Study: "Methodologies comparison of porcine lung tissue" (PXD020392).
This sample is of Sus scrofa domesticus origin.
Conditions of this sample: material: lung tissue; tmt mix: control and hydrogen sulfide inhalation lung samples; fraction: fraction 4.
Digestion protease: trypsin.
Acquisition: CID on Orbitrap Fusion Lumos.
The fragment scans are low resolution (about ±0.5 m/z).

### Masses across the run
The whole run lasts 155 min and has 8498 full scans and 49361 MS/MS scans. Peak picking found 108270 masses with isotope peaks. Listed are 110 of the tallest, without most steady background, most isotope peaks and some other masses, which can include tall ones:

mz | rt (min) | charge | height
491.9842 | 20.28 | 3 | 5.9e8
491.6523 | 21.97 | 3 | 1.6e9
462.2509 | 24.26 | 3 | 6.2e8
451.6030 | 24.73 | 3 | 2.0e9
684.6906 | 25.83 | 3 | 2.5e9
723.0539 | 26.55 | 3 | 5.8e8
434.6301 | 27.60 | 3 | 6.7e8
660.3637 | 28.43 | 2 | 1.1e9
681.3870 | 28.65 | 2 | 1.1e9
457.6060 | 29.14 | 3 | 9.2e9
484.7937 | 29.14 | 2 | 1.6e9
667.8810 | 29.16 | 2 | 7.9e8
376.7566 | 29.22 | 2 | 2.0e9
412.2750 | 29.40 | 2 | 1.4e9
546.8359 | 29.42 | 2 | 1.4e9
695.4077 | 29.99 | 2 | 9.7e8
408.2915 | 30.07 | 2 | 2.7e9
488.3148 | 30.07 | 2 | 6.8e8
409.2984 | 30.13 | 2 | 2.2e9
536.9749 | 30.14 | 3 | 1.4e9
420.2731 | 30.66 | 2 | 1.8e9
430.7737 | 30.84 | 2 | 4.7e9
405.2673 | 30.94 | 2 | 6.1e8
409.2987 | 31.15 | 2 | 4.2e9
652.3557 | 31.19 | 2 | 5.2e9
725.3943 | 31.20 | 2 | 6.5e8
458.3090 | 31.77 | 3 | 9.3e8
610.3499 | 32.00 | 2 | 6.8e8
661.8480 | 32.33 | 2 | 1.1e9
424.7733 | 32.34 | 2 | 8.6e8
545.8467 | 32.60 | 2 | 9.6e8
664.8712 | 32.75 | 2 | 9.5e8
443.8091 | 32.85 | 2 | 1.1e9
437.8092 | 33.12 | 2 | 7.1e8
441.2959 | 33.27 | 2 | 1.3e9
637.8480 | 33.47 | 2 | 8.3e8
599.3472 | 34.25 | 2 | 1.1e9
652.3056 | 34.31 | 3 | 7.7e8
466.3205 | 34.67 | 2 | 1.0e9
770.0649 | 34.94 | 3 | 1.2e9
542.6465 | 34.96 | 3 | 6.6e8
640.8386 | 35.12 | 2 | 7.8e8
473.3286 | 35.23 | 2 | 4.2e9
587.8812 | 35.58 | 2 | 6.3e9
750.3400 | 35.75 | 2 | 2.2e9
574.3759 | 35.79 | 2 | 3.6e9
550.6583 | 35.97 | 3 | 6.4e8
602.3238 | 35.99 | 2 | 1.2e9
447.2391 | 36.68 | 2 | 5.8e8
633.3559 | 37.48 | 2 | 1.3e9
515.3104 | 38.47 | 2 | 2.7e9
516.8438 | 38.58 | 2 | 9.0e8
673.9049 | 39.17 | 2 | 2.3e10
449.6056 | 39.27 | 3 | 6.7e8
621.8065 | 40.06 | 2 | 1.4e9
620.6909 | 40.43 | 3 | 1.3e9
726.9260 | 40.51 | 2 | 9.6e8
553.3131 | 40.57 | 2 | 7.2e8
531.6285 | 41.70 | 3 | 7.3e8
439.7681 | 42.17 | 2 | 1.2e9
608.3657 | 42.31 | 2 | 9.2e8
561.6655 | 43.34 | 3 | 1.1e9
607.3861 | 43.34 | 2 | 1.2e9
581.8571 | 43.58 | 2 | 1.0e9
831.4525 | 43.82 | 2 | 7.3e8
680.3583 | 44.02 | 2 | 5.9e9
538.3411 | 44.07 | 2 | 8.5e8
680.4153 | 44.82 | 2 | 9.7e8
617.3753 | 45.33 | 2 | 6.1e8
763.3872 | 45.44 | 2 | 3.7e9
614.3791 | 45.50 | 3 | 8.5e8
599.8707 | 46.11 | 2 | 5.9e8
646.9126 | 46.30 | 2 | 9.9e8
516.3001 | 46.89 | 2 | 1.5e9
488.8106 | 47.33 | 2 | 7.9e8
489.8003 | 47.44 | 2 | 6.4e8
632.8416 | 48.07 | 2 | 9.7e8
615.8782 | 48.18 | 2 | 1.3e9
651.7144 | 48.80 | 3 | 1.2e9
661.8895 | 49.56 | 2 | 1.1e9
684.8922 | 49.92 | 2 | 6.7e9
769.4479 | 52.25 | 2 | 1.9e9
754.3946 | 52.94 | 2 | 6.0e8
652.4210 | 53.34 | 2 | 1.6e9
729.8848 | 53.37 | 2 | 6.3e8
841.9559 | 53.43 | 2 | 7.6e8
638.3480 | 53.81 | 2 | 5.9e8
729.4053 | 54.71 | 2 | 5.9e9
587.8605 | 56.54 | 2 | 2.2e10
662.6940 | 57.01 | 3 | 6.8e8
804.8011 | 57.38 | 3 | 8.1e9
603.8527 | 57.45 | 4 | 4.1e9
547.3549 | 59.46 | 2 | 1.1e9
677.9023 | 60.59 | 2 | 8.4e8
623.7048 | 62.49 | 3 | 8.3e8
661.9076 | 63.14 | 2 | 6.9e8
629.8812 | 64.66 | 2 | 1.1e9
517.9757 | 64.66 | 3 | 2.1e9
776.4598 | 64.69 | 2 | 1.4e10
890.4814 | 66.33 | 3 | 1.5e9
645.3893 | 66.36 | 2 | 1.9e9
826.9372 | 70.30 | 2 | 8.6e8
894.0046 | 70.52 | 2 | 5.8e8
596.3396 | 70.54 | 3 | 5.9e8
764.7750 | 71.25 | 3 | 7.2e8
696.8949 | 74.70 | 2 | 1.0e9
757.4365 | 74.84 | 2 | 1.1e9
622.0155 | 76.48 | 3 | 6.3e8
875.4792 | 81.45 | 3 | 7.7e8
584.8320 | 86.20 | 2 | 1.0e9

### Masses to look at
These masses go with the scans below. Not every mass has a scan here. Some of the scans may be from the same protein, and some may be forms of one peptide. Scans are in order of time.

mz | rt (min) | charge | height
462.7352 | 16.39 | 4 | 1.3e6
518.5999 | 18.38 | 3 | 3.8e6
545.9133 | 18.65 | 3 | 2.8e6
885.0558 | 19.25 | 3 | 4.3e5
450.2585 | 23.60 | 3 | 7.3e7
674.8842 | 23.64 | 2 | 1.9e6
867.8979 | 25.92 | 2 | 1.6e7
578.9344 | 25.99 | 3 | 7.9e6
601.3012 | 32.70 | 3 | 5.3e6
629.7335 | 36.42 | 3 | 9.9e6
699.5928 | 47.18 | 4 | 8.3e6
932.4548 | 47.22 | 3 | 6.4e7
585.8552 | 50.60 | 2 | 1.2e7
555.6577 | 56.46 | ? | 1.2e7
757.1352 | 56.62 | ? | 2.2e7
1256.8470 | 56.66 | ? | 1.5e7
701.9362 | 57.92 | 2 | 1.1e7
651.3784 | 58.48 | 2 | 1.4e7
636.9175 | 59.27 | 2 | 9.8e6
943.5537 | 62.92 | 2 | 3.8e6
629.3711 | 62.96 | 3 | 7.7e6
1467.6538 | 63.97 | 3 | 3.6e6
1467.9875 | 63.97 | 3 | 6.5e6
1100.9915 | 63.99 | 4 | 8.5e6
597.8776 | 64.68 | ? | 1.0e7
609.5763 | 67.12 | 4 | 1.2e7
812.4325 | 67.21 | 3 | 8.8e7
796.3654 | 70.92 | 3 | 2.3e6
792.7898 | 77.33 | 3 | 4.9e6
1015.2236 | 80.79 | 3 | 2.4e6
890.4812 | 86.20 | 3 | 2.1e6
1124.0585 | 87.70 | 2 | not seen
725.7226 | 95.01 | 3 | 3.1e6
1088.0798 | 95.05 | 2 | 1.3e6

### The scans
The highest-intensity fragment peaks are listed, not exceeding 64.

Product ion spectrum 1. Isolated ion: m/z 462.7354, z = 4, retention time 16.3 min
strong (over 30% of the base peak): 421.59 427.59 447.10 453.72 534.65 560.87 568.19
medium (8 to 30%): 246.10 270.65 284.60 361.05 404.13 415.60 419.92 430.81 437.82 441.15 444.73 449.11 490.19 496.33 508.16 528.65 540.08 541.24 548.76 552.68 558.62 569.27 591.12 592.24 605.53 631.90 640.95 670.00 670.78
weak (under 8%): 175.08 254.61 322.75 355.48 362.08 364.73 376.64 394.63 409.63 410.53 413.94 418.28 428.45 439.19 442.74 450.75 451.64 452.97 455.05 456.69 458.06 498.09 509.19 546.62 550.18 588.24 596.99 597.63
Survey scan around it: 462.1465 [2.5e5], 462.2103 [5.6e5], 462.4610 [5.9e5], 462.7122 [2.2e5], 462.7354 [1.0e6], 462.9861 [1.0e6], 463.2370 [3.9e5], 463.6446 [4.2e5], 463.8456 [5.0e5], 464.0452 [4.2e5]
Fragment assignments:
b12³⁺ 453.72
y12³⁺ or b7²⁺ 427.59
y7²⁺ or y12-H2O³⁺ 421.59
b4 568.19
b10²⁺ 560.87
y3 361.05
y5 591.12
y12²⁺ 640.95
y4 490.19
b4²⁺ 284.60
b4 iso1 569.27
y10²⁺ 548.76
y1 175.08
y3 iso1 362.08
b4-H2O 550.18
Match: (tmt)-GGSHPSTGPLHTEADR - confident

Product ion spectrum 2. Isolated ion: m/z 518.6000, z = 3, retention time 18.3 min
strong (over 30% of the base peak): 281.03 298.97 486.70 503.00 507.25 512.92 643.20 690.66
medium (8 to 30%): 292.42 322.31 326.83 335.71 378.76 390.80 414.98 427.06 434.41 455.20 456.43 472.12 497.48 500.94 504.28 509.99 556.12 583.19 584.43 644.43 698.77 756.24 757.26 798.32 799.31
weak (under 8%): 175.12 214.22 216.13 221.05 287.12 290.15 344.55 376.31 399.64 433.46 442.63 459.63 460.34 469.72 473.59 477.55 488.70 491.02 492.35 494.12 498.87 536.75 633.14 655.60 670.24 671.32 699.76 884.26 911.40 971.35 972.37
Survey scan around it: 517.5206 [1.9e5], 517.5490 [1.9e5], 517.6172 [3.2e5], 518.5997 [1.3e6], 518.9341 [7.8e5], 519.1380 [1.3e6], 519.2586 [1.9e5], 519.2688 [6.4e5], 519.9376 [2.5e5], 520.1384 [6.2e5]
Fragment assignments:
y5 643.20
y8²⁺ 486.70
b11²⁺ 690.66
b4 583.19
y6 756.24
b3 455.20
b6 798.32
b5²⁺ 335.71
b6-H2O²⁺ or y10³⁺ 390.80
y3 427.06
y6 iso1 757.26
y6²⁺ 378.76
b6 iso1 799.31
y5²⁺ 322.31
y4 556.12
y8 971.35
y1 175.12
b5 670.24
b6²⁺ 399.64
y7²⁺ 442.63
y2 290.15
b1 287.12
y8 iso1 972.37
y7 884.26
b7 911.40
Match: (tmt)-GPAQSQLSEHDR - confident

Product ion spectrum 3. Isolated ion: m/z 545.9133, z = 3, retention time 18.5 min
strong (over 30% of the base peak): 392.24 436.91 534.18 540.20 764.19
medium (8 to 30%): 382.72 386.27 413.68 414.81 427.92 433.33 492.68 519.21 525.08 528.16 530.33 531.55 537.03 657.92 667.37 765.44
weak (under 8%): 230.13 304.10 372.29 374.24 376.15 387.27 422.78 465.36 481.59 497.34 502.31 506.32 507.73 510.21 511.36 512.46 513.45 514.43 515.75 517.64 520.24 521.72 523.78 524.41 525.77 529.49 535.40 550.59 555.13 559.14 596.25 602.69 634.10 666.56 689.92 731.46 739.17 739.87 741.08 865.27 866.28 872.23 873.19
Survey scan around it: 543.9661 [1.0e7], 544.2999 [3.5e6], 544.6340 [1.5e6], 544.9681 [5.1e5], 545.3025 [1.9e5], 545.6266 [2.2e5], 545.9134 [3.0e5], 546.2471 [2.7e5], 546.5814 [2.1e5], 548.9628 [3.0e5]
Fragment assignments:
prec-H2O³⁺ 540.20
b5²⁺ 436.91
y6 764.19
b4²⁺ 386.27
y6²⁺ 382.72
y3 or y7²⁺ 433.33
b9-H2O²⁺ 657.92
b2 519.21
y8-H2O²⁺ 492.68
b5-H2O²⁺ 427.92
y5 667.37
y2 304.10
b3 634.10
b5 872.23
y7 865.27
y4 596.25
Match: (tmt)-C(cam)EDHTPAYEER - confident

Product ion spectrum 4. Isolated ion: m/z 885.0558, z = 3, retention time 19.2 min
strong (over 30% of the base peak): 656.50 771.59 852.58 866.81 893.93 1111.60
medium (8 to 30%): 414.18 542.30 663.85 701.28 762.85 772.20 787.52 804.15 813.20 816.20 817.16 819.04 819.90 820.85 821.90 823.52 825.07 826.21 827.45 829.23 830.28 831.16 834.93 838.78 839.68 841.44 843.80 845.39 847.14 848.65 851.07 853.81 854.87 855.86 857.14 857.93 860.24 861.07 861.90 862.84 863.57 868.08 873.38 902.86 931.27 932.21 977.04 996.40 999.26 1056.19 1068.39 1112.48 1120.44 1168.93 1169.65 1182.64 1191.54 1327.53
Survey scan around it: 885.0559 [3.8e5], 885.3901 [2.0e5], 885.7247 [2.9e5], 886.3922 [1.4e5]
Fragment assignments:
b8 or b19-H2O²⁺ 1111.60
b4 656.50
y17²⁺ 893.93
y15²⁺ 771.59
y8 816.20
b10 1327.53
y7 701.28
b14²⁺ 861.90
y22²⁺ 1168.93
y9 931.27
y21²⁺ or b19²⁺ 1120.44
b21²⁺ 1191.54
b16²⁺ 977.04
y11 or b21-H2O²⁺ 1182.64
y13²⁺ 663.85
y16²⁺ 829.23
b7 996.40
y4 or b2 414.18
b18²⁺ or y20²⁺ 1056.19
y9 iso1 932.21
y19²⁺ 999.26
y10 1068.39
b3 542.30
Match: (tmt)-SPQNPNEDSESGNHDDSAEAAPR - confident

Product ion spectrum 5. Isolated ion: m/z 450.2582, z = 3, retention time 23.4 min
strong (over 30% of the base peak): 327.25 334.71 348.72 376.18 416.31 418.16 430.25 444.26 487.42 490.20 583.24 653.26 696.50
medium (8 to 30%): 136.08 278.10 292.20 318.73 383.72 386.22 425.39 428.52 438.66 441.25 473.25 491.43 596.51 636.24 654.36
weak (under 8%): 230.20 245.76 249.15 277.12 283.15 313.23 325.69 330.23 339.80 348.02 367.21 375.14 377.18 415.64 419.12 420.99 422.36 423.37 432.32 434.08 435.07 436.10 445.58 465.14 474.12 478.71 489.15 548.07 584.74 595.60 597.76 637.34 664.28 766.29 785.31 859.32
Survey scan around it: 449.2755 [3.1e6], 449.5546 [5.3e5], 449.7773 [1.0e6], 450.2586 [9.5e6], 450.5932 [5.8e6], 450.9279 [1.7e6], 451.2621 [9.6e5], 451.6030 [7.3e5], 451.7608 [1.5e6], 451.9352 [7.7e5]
Fragment assignments:
y2 490.20
b4²⁺ 348.72
b5²⁺ 430.25
prec-H2O³⁺ 444.26
y3 653.26
y3²⁺ 327.25
b3 583.24
b6²⁺ 487.42
y1 376.18
b3²⁺ 292.20
y4²⁺ 383.72
y3 iso1 654.36
y3-NH3 636.24
y2-NH3 473.25
Y immonium 136.08
b1 367.21
y1 iso1 377.18
b5 859.32
y2-NH3 iso1 474.12
y3-NH3 iso1 637.34
y4 766.29
Match: (tmt)-HSEIYNK(tmt) - confident

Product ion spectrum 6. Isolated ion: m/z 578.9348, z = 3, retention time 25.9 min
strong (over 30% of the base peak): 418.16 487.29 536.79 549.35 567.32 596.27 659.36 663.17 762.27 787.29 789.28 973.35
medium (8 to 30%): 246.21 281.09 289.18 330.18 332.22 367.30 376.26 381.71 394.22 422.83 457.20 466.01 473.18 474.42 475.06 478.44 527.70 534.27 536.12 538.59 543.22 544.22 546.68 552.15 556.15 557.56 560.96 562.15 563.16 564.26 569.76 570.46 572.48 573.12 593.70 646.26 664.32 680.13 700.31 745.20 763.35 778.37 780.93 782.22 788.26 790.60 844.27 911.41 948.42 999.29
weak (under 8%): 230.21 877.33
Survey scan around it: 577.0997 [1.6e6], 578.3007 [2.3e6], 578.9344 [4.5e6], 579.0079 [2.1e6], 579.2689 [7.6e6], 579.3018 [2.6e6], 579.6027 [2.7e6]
Fragment assignments:
b8²⁺ 536.79
y5 663.17
b7²⁺ 487.29
b10²⁺ 659.36
y10²⁺ 596.27
b7 973.35
y6 762.27
b5 787.29
y3 418.16
y4 549.35
y6²⁺ 381.71
b3 544.22
y9²⁺ 538.59
b6²⁺ 422.83
y5 iso1 664.32
y8 948.42
b5 iso1 788.26
b8-H2O²⁺ 527.70
b12²⁺ 780.93
y6 iso1 763.35
b6 844.27
prec-H2O³⁺ 573.12
y2 289.18
b2 473.18
b9²⁺ 593.70
y5²⁺ 332.22
Match: (tmt)-ENADQGEVNMENR - confident

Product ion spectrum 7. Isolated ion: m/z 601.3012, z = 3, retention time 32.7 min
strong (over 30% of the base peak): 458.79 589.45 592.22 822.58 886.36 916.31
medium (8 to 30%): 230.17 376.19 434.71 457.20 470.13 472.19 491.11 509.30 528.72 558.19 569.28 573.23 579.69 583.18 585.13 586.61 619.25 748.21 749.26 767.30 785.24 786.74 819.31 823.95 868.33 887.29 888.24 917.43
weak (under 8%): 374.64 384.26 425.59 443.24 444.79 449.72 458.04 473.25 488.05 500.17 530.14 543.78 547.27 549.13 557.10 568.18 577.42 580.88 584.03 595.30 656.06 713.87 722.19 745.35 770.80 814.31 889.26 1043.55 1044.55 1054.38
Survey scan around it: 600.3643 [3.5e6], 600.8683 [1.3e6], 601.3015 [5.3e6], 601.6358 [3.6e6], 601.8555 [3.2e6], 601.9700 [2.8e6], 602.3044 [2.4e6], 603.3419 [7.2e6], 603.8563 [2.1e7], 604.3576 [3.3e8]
Fragment assignments:
y8²⁺ 458.79
b6 886.36
y8 916.31
y11-H2O²⁺ 592.22
a3 573.23
b3-H2O 583.18
y5 585.13
y6 748.21
y9²⁺ 509.30
y8 iso1 917.43
b6 iso1 887.29
b5-H2O 767.30
b5 785.24
b2 472.19
y6 iso1 749.26
b6-H2O 868.33
y7 819.31
y4 470.13
b12²⁺ 770.80
y6²⁺ 374.64
y5-NH3 568.18
y9-H2O²⁺ 500.17
b3-H2O iso1 584.03
b13²⁺ 814.31
b8 1054.38
Match: (tmt)-LEEPSTPAYDAHSR - confident

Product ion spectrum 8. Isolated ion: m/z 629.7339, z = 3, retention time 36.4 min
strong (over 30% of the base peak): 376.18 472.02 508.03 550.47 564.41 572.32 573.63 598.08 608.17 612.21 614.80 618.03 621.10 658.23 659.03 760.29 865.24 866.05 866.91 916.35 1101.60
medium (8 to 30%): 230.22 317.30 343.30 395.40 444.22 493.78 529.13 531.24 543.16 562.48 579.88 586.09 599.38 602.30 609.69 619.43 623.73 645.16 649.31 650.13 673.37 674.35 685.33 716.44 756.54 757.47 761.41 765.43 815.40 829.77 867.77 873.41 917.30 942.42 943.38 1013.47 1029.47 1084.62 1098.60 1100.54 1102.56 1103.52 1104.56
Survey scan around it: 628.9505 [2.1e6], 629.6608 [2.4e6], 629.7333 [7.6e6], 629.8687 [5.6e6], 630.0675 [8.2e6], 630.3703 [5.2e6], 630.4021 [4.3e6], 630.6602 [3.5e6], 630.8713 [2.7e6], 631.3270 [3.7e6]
Fragment assignments:
b8²⁺ 608.17
b7²⁺ 564.41
y3 572.32
b6²⁺ 508.03
b9²⁺ 658.23
y5 760.29
y1 376.18
b3²⁺ 395.40
prec-H2O³⁺ 623.73
b11²⁺ 756.54
y4 673.37
y9 1098.60
y6 873.41
y4 iso1 674.35
Match: (tmt)-TTK(tmt)PGAISTPVK(tmt) - confident

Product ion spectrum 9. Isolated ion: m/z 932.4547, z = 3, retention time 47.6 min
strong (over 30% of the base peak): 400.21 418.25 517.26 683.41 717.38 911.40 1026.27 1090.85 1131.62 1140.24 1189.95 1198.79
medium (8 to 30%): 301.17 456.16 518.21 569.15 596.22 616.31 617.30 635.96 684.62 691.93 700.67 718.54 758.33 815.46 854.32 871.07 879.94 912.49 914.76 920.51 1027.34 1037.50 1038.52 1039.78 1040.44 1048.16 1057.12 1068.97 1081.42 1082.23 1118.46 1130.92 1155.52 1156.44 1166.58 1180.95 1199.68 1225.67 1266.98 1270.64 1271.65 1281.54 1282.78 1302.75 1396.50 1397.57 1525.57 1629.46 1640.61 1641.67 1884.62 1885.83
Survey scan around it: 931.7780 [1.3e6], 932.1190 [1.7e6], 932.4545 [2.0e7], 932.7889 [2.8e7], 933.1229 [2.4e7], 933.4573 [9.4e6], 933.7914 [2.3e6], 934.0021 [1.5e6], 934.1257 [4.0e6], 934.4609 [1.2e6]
Fragment assignments:
y23²⁺ 1198.79
b2 400.21
b5 683.41
y7 717.38
y5 517.26
b20²⁺ 1140.24
y9 911.40
b19²⁺ 1090.85
y4 418.25
b18²⁺ 1040.44
y20²⁺ 1057.12
b4 596.22
y6 616.31
b8-H2O or y17-H2O²⁺ 920.51
b9 1037.50
b20-H2O²⁺ 1130.92
y12 1270.64
b10 1166.58
y7 iso1 718.54
y9 iso1 912.49
b11 1281.54
y11 1155.52
y13²⁺ 700.67
b14 1640.61
y12 iso1 1271.65
b19-H2O²⁺ 1081.42
y8 854.32
b1 301.17
y15²⁺ 815.46
y9²⁺ 456.16
y11 iso1 1156.44
y14²⁺ 758.33
b14 iso1 1641.67
b9 iso1 1038.52
y5 iso1 518.21
y16²⁺ 879.94
y12²⁺ 635.96
b13 1525.57
y6 iso1 617.30
Match: (tmt)-AVPVSPSAVEDDEDEDGHTVVATAR - confident

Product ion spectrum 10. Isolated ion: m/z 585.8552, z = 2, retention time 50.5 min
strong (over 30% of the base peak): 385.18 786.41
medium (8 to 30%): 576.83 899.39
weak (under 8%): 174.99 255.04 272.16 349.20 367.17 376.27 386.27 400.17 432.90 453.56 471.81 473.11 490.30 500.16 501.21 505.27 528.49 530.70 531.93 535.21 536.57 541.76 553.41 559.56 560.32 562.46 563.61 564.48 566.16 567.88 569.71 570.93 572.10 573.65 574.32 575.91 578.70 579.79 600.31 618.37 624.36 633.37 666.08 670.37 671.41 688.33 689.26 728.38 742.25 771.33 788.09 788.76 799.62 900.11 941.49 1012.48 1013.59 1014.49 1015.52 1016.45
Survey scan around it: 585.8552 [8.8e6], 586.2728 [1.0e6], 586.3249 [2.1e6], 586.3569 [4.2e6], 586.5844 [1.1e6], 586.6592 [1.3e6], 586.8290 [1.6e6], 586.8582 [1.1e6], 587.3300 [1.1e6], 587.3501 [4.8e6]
Fragment assignments:
b6 786.41
y3 385.18
b7 899.39
prec-H2O²⁺ 576.83
y2 272.16
b3 501.21
y7 771.33
b4 600.31
b5 671.41
y2-NH3 255.04
y1 174.99
b2 400.17
y6 670.37
y3-H2O 367.17
Match: (tmt)-GLTVADIPR - confident

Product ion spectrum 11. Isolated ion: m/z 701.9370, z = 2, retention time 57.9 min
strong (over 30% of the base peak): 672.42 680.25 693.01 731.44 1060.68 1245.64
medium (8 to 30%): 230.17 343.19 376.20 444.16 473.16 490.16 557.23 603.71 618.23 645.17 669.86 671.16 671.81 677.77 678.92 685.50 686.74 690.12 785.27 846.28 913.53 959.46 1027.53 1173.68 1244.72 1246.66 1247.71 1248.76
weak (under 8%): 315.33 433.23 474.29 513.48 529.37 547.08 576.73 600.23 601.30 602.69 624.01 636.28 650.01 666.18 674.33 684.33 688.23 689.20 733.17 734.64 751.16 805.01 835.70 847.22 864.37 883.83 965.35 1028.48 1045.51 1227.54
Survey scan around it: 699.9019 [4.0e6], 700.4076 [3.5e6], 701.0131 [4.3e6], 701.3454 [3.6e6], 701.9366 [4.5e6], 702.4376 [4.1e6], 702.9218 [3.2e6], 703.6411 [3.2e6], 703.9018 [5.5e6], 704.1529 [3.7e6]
Fragment assignments:
b4 672.42
y4 731.44
y7 1060.68
prec-H2O²⁺ 693.01
y6 959.46
y5 846.28
y1 376.20
y2 490.16
b6 913.53
b1 343.19
y3 618.23
b2 444.16
b5 785.27
b3 557.23
b7 1027.53
y2-NH3 473.16
a1 315.33
y5 iso1 847.22
b7 iso1 1028.48
y3-H2O 600.23
a3 529.37
Match: (tmt)-LTLDLQNK(tmt) - confident

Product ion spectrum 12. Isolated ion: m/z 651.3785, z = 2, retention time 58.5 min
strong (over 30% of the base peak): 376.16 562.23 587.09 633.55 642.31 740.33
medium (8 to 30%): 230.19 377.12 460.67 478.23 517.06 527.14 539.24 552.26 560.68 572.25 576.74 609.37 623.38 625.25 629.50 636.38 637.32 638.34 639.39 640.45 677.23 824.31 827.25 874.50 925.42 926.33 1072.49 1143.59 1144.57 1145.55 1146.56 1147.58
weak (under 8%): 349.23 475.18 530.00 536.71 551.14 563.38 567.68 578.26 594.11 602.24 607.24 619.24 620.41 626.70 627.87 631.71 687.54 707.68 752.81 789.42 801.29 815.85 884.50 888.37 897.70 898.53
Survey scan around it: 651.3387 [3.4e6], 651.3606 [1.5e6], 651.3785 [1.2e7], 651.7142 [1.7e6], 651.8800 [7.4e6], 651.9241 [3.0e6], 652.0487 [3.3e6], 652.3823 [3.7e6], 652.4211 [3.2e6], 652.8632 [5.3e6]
Fragment assignments:
b4 740.33
y3 562.23
prec-H2O²⁺ 642.31
y1 376.16
y6 925.42
b1 377.12
y5 824.31
y4 677.23
b5 827.25
b2 478.23
b3 625.25
b3-H2O 607.24
y2 475.18
y3 iso1 563.38
a1 349.23
Match: (tmt)-FTFDSVK(tmt) - confident

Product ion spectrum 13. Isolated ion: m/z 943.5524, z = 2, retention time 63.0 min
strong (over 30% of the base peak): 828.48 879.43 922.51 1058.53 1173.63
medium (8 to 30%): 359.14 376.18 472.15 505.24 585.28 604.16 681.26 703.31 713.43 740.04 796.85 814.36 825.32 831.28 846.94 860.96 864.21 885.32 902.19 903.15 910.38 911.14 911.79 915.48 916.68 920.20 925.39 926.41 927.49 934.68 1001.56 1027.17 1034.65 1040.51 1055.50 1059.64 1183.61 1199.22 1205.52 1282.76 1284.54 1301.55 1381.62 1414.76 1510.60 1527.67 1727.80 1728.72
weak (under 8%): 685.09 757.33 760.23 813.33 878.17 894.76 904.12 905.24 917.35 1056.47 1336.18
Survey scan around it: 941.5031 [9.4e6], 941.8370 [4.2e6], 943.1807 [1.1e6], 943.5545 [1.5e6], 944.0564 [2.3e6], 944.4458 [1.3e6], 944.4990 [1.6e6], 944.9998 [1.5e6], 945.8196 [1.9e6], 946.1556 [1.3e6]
Fragment assignments:
y8 1058.53
b5 828.48
y9 1173.63
b7-NH3 925.39
b4 713.43
b3 585.28
y11 1414.76
b11 1381.62
b9 1183.61
b10 1282.76
y10 1301.55
y2 505.24
y6-NH3 927.49
y1 376.18
b1 359.14
b12 1510.60
b7-NH3 iso1 926.41
b2 472.15
y3 604.16
y5 831.28
b6 885.32
y12 1527.67
y5-NH3 814.36
y4 703.31
b8 1055.50
y8 iso1 1059.64
y7 1001.56
y8-H2O 1040.51
y10-NH3 1284.54
prec-H2O²⁺ 934.68
b8 iso1 1056.47
y5-H2O 813.33
Match: (tmt)-EILQDGGLQVVEK(tmt) - confident

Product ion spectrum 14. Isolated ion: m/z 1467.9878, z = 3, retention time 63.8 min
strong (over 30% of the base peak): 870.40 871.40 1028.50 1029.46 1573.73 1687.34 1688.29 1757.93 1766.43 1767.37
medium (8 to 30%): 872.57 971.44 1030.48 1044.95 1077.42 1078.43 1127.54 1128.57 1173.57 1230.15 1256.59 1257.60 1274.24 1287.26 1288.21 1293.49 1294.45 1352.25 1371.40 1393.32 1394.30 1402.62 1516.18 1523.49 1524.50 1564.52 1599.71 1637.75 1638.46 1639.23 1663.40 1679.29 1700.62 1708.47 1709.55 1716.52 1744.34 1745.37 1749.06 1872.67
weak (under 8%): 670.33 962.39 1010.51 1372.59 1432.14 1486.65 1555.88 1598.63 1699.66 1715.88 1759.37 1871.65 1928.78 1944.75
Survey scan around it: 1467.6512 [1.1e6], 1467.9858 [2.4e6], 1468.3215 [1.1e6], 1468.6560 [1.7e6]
Fragment assignments:
b30-H2O²⁺ 1757.93
y8 870.40
y8 iso1 871.40
y10 1028.50
b30²⁺ 1766.43
b26²⁺ 1573.73
b28²⁺ 1687.34
y10 iso1 1029.46
b22²⁺ 1352.25
b9 1293.49
b13 1637.75
b23²⁺ or y26-H2O²⁺ 1402.62
b7 1077.42
b20²⁺ 1230.15
b19²⁺ 1173.57
b11 1523.49
b27²⁺ 1638.46
b11 iso1 1524.50
b25²⁺ 1516.18
b9 iso1 1294.45
y11 1127.54
b7 iso1 1078.43
y12 1256.59
b29²⁺ 1716.52
y31²⁺ 1663.40
y12 iso1 1257.60
y9 971.44
y16 iso1 1700.62
y11 iso1 1128.57
y15 iso1 1599.71
b4 670.33
b33²⁺ 1928.78
y16 1699.66
y10-H2O 1010.51
a16 1944.75
b6 962.39
y15 1598.63
b15 1871.65
Match: (tmt)-HTSDYEDTDTEGGAYTDQ(deam)ELDETLNDEVGTPPESAITR - possible; else (tmt)-HTSDYEDTDTEGGAYTDQELDETLN(deam)DEVGTPPESAITR - unlikely
Too few site-determining ions to place the modification firmly.

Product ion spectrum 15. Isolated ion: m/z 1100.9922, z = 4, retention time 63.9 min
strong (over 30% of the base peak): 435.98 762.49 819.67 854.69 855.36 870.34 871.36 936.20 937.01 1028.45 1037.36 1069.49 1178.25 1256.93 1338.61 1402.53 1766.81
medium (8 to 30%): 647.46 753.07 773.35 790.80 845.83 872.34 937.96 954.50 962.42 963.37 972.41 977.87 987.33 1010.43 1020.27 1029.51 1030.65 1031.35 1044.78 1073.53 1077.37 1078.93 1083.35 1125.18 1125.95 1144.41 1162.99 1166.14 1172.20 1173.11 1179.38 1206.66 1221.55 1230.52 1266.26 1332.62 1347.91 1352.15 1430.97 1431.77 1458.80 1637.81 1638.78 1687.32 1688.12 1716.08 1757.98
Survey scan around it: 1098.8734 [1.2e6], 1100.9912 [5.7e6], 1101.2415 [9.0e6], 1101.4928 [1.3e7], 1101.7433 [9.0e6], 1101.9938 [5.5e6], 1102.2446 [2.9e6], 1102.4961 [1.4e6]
Fragment assignments:
b8 1178.25
y8 870.34
y8 iso1 871.36
b11²⁺ 762.49
y10 1028.45
y8²⁺ 435.98
b13²⁺ 819.67
b14²⁺ 854.69
b15²⁺ 936.20
b23²⁺ 1402.53
b27²⁺ 1637.81
y10 iso1 1029.51
b12²⁺ 790.80
b29²⁺ 1716.08
b24²⁺ 1458.80
b28²⁺ 1687.32
b7 1077.37
b6 962.42
y9-NH3 954.50
b9²⁺ 647.46
y7 773.35
b8 iso1 1179.38
y18²⁺ 972.41
y10-H2O 1010.43
Match: (tmt)-HTSDYEDTDTEGGAYTDQELDETLNDEVGTPPESAITR - confident

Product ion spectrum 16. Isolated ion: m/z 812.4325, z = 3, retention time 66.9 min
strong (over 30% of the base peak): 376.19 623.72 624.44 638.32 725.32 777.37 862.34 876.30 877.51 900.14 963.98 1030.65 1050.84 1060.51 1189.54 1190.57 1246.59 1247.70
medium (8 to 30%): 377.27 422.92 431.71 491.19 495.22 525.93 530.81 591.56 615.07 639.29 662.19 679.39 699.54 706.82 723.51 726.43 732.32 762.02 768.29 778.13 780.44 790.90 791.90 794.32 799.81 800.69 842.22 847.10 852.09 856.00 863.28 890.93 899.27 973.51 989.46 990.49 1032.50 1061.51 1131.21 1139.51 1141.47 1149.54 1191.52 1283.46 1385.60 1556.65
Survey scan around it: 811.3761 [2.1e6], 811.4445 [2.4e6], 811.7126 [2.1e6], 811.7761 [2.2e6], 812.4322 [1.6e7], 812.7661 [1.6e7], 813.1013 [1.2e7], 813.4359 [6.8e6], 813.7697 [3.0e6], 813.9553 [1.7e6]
Fragment assignments:
b9 1189.54
y4 725.32
b6 876.30
b9 iso1 1190.57
y9²⁺ 623.72
b17²⁺ 1030.65
b5 777.37
y9 1246.59
y1 376.19
b16-H2O²⁺ 963.98
y9 iso1 1247.70
y3 638.32
b8 1060.51
y5 862.34
y4 iso1 726.43
y7²⁺ 525.93
b7 989.46
b8 iso1 1061.51
b14²⁺ 856.00
b14-H2O²⁺ 847.10
y12²⁺ 780.44
y5 iso1 863.28
b7 iso1 990.49
y10-H2O²⁺ 679.39
b7²⁺ 495.22
y2 491.19
b11 1385.60
b15²⁺ 899.27
y3 iso1 639.29
y1 iso1 377.27
b4 662.19
y8 1149.54
y5²⁺ 431.71
y7-H2O or a8 1032.50
Match: (tmt)-VGFEDVIAEPVSTHSFDK(tmt) - confident

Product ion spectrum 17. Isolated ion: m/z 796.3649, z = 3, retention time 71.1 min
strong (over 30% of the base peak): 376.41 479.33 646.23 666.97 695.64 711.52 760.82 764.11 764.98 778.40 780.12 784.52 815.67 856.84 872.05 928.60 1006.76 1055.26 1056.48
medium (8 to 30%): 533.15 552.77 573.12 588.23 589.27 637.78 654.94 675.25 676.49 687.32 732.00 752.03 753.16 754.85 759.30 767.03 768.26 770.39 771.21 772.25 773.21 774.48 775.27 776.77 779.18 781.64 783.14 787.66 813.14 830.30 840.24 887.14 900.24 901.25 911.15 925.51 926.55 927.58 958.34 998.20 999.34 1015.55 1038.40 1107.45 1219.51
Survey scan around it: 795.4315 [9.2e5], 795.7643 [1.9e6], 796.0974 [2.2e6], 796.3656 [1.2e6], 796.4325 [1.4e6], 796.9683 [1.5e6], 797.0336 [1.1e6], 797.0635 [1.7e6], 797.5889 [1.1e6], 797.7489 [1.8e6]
Fragment assignments:
b11²⁺ 666.97
y6 764.11
b12²⁺ 695.64
y9 1055.26
b19²⁺ 1107.45
b16-H2O²⁺ 925.51
y9-NH3 1038.40
b10 1219.51
Match: (tmt)-GEVNAADAFDIGSFDEEDTR - probable

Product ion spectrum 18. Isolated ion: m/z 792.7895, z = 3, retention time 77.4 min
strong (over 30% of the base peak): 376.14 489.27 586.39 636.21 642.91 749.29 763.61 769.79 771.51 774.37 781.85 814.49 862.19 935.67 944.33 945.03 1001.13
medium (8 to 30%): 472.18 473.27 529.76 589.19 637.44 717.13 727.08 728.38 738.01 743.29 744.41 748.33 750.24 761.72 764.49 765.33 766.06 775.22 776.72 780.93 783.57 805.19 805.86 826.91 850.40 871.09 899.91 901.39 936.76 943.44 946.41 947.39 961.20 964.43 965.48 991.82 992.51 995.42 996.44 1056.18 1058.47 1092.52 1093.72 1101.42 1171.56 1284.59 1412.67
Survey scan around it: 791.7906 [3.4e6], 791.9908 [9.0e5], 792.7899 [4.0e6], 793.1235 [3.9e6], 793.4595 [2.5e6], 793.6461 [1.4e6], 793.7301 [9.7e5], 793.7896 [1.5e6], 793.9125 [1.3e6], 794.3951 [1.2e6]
Fragment assignments:
b16²⁺ 1001.13
y1 376.14
b15²⁺ 944.33
b13²⁺ 814.49
b9²⁺ 586.39
y2 489.27
y3 636.21
b10²⁺ 642.91
b15-H2O²⁺ 935.67
y4 749.29
b12²⁺ 763.61
b9 1171.56
y6 964.43
b8 1058.47
b8²⁺ 529.76
b7 943.44
y6-H2O 946.41
y6 iso1 965.48
y7 1092.52
b14²⁺ 871.09
y5 850.40
b10 1284.59
b11 1412.67
y2-NH3 or b7²⁺ 472.18
y4 iso1 750.24
Match: (tmt)-TISAQNVDILQNTLM(ox)IK(tmt) - confident

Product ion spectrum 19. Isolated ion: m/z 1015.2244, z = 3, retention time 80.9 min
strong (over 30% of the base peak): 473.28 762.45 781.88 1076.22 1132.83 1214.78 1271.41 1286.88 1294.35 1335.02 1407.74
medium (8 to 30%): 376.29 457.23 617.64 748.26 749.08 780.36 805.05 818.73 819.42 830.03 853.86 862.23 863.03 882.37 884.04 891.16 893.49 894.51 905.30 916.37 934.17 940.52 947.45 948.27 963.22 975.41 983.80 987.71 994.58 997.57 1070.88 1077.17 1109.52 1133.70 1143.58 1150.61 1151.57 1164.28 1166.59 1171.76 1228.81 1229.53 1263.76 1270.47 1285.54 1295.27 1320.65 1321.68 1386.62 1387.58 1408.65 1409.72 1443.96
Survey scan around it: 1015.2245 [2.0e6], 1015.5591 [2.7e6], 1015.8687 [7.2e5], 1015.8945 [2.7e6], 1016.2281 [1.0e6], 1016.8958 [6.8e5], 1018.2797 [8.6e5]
Fragment assignments:
y10 1407.74
b18²⁺ 1132.83
b11²⁺ 762.45
b17²⁺ 1076.22
b21²⁺ 1335.02
y20²⁺ 1294.35
y7 1150.61
y4 780.36
y10 iso1 1408.65
b12²⁺ 818.73
b10 1386.62
b15²⁺ 947.45
y9 iso1 1321.68
y9 1320.65
b14²⁺ 891.16
y5 893.49
y1 376.29
y7 iso1 1151.57
b10 iso1 1387.58
b6 916.37
b13²⁺ 862.23
b2 457.23
b20²⁺ 1270.47
b8 1143.58
y18²⁺ 1164.28
y5 iso1 894.51
y8 1263.76
Match: (tmt)-NLPYAQNLQDHLSGLQELYLQK(tmt) - confident

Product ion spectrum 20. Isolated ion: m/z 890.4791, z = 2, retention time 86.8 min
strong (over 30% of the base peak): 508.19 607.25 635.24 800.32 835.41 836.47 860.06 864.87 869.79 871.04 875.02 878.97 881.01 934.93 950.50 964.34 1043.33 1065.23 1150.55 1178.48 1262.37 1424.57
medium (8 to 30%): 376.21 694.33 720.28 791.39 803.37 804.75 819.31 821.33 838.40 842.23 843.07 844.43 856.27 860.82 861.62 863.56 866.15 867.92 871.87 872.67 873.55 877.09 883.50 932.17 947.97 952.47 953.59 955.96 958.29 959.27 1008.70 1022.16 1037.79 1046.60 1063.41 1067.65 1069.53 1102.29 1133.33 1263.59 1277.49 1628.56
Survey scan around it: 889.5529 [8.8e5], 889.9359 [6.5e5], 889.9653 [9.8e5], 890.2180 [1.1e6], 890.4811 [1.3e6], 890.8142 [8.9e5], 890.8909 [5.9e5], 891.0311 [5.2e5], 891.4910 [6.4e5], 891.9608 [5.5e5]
Fragment assignments: no ion series assigned
Match: not identified

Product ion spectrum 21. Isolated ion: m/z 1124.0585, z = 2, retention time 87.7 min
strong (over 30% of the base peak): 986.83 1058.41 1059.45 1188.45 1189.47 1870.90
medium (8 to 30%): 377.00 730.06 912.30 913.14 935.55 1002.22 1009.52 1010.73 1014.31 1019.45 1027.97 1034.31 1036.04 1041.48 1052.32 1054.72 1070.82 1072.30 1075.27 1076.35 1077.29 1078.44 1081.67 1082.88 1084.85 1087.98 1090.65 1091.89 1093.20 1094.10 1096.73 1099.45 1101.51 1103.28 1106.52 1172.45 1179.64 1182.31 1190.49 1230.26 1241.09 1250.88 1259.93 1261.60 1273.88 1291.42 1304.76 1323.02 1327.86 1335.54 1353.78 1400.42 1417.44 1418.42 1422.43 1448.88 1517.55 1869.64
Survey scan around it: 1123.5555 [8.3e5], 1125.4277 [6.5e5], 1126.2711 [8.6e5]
Fragment assignments:
y9 1188.45
y9 iso1 1189.47
b7 1058.41
y15²⁺ 935.55
y15 1869.64
b1 377.00
b7-NH3 1041.48
y11 1417.44
y7 912.30
y11-NH3 1400.42
b4 730.06
Match: (tmt)-FPQQVNDYLSTFSWER as its M+1 isotope - possible

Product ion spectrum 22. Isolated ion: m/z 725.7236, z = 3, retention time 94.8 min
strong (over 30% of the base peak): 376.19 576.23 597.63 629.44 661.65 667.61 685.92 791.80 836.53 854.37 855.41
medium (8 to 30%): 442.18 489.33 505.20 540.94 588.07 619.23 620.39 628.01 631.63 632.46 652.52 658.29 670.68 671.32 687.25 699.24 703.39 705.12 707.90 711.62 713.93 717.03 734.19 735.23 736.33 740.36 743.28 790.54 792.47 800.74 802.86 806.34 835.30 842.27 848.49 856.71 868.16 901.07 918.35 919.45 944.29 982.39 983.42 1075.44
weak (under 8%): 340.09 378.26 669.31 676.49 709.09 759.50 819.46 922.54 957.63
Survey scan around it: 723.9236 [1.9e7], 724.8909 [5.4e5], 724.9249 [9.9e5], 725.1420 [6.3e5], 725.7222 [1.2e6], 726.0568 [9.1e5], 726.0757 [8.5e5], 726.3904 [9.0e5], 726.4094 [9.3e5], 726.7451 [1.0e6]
Fragment assignments:
y11²⁺ or b10-H2O²⁺ 661.65
b6 854.37
b6 iso1 855.41
b9²⁺ 597.63
y4-NH3 505.20
y5 619.23
y7 835.30
b4 658.29
y8 982.39
b10²⁺ 670.68
y5 iso1 620.39
y8 iso1 983.42
b8²⁺ 540.94
y6 734.19
b5²⁺ 378.26
b15²⁺ 957.63
y13²⁺ 759.50
Match: (tmt)-EEGLPVPELFTDPLFSR - probable

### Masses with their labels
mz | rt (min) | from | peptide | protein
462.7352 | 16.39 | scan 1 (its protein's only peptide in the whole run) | (tmt)-GGSHPSTGPLHTEADR | PLEKHA5 (rests on one peptide)
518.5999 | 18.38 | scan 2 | (tmt)-GPAQSQLSEHDR | TJP1
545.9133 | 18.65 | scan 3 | (tmt)-C(cam)EDHTPAYEER | TJP1
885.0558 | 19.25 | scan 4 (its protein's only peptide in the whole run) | (tmt)-SPQNPNEDSESGNHDDSAEAAPR | FNDC1 (rests on one peptide)
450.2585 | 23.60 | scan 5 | (tmt)-HSEIYNK(tmt) | ENPP6
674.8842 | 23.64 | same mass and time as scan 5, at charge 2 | (tmt)-HSEIYNK(tmt) | ENPP6
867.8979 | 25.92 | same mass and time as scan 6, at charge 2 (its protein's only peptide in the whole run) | (tmt)-ENADQGEVNMENR | CD99 antigen (A0A8D1T6T9) (rests on one peptide)
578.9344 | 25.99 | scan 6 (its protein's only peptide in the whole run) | (tmt)-ENADQGEVNMENR | CD99 antigen (A0A8D1T6T9) (rests on one peptide)
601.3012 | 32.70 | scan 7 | (tmt)-LEEPSTPAYDAHSR | TJP1
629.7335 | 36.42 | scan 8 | (tmt)-TTK(tmt)PGAISTPVK(tmt) | TJP1
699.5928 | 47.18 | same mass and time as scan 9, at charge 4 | (tmt)-AVPVSPSAVEDDEDEDGHTVVATAR | TJP1
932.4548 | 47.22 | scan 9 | (tmt)-AVPVSPSAVEDDEDEDGHTVVATAR | TJP1
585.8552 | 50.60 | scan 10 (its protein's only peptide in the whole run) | (tmt)-GLTVADIPR | AGPAT2 (rests on one peptide)
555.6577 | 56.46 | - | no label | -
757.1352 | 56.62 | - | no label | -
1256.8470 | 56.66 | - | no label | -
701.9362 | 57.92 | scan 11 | (tmt)-LTLDLQNK(tmt) | APOB
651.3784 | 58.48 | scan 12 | (tmt)-FTFDSVK(tmt) | APOB
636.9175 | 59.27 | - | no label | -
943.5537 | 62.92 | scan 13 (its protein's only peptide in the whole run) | (tmt)-EILQDGGLQVVEK(tmt) | PHGDH (rests on one peptide)
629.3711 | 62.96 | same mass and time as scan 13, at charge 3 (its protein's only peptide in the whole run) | (tmt)-EILQDGGLQVVEK(tmt) | PHGDH (rests on one peptide)
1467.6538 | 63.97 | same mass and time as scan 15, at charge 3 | (tmt)-HTSDYEDTDTEGGAYTDQELDETLNDEVGTPPESAITR | TJP1
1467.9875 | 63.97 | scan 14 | (tmt)-HTSDYEDTDTEGGAYTDQ(deam)ELDETLNDEVGTPPESAITR (only a guess) | TJP1, if the peptide is right
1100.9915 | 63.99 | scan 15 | (tmt)-HTSDYEDTDTEGGAYTDQELDETLNDEVGTPPESAITR | TJP1
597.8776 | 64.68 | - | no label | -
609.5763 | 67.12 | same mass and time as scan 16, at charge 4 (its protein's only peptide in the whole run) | (tmt)-VGFEDVIAEPVSTHSFDK(tmt) | CAV2 (rests on one peptide)
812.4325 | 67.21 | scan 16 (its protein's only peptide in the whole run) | (tmt)-VGFEDVIAEPVSTHSFDK(tmt) | CAV2 (rests on one peptide)
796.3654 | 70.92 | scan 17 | (tmt)-GEVNAADAFDIGSFDEEDTR | GRK2
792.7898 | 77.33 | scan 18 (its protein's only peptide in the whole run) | (tmt)-TISAQNVDILQNTLM(ox)IK(tmt) | Alpha-galactosidase (A0A4X1W3P2) (rests on one peptide)
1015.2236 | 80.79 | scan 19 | (tmt)-NLPYAQNLQDHLSGLQELYLQK(tmt) | APOB
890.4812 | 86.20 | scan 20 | no label | -
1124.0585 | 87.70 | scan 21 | (tmt)-FPQQVNDYLSTFSWER as its M+1 isotope (only a guess) | APOB, if the peptide is right
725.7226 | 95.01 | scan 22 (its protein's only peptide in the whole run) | (tmt)-EEGLPVPELFTDPLFSR | CROT (rests on one peptide)
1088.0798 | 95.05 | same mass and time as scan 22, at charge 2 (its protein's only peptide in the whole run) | (tmt)-EEGLPVPELFTDPLFSR | CROT (rests on one peptide)

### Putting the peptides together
- Scans 2, 3, 7, 8, 9 and 15: 6 peptides of Zona occludens protein 1 (TJP1, A0A8D0VFE9). These scans cover residues 439-450, 932-969, 1173-1183, 1250-1263, 1402-1413 and 1707-1731 of its 1862 residues. Scan 14 may belong here too.
- Scans 11, 12 and 19: 3 peptides of Apolipoprotein B (APOB, A0A8D1DBA1). These scans cover residues 1089-1096, 1241-1262 and 4262-4268 of its 4574 residues. Scan 21 may belong here too.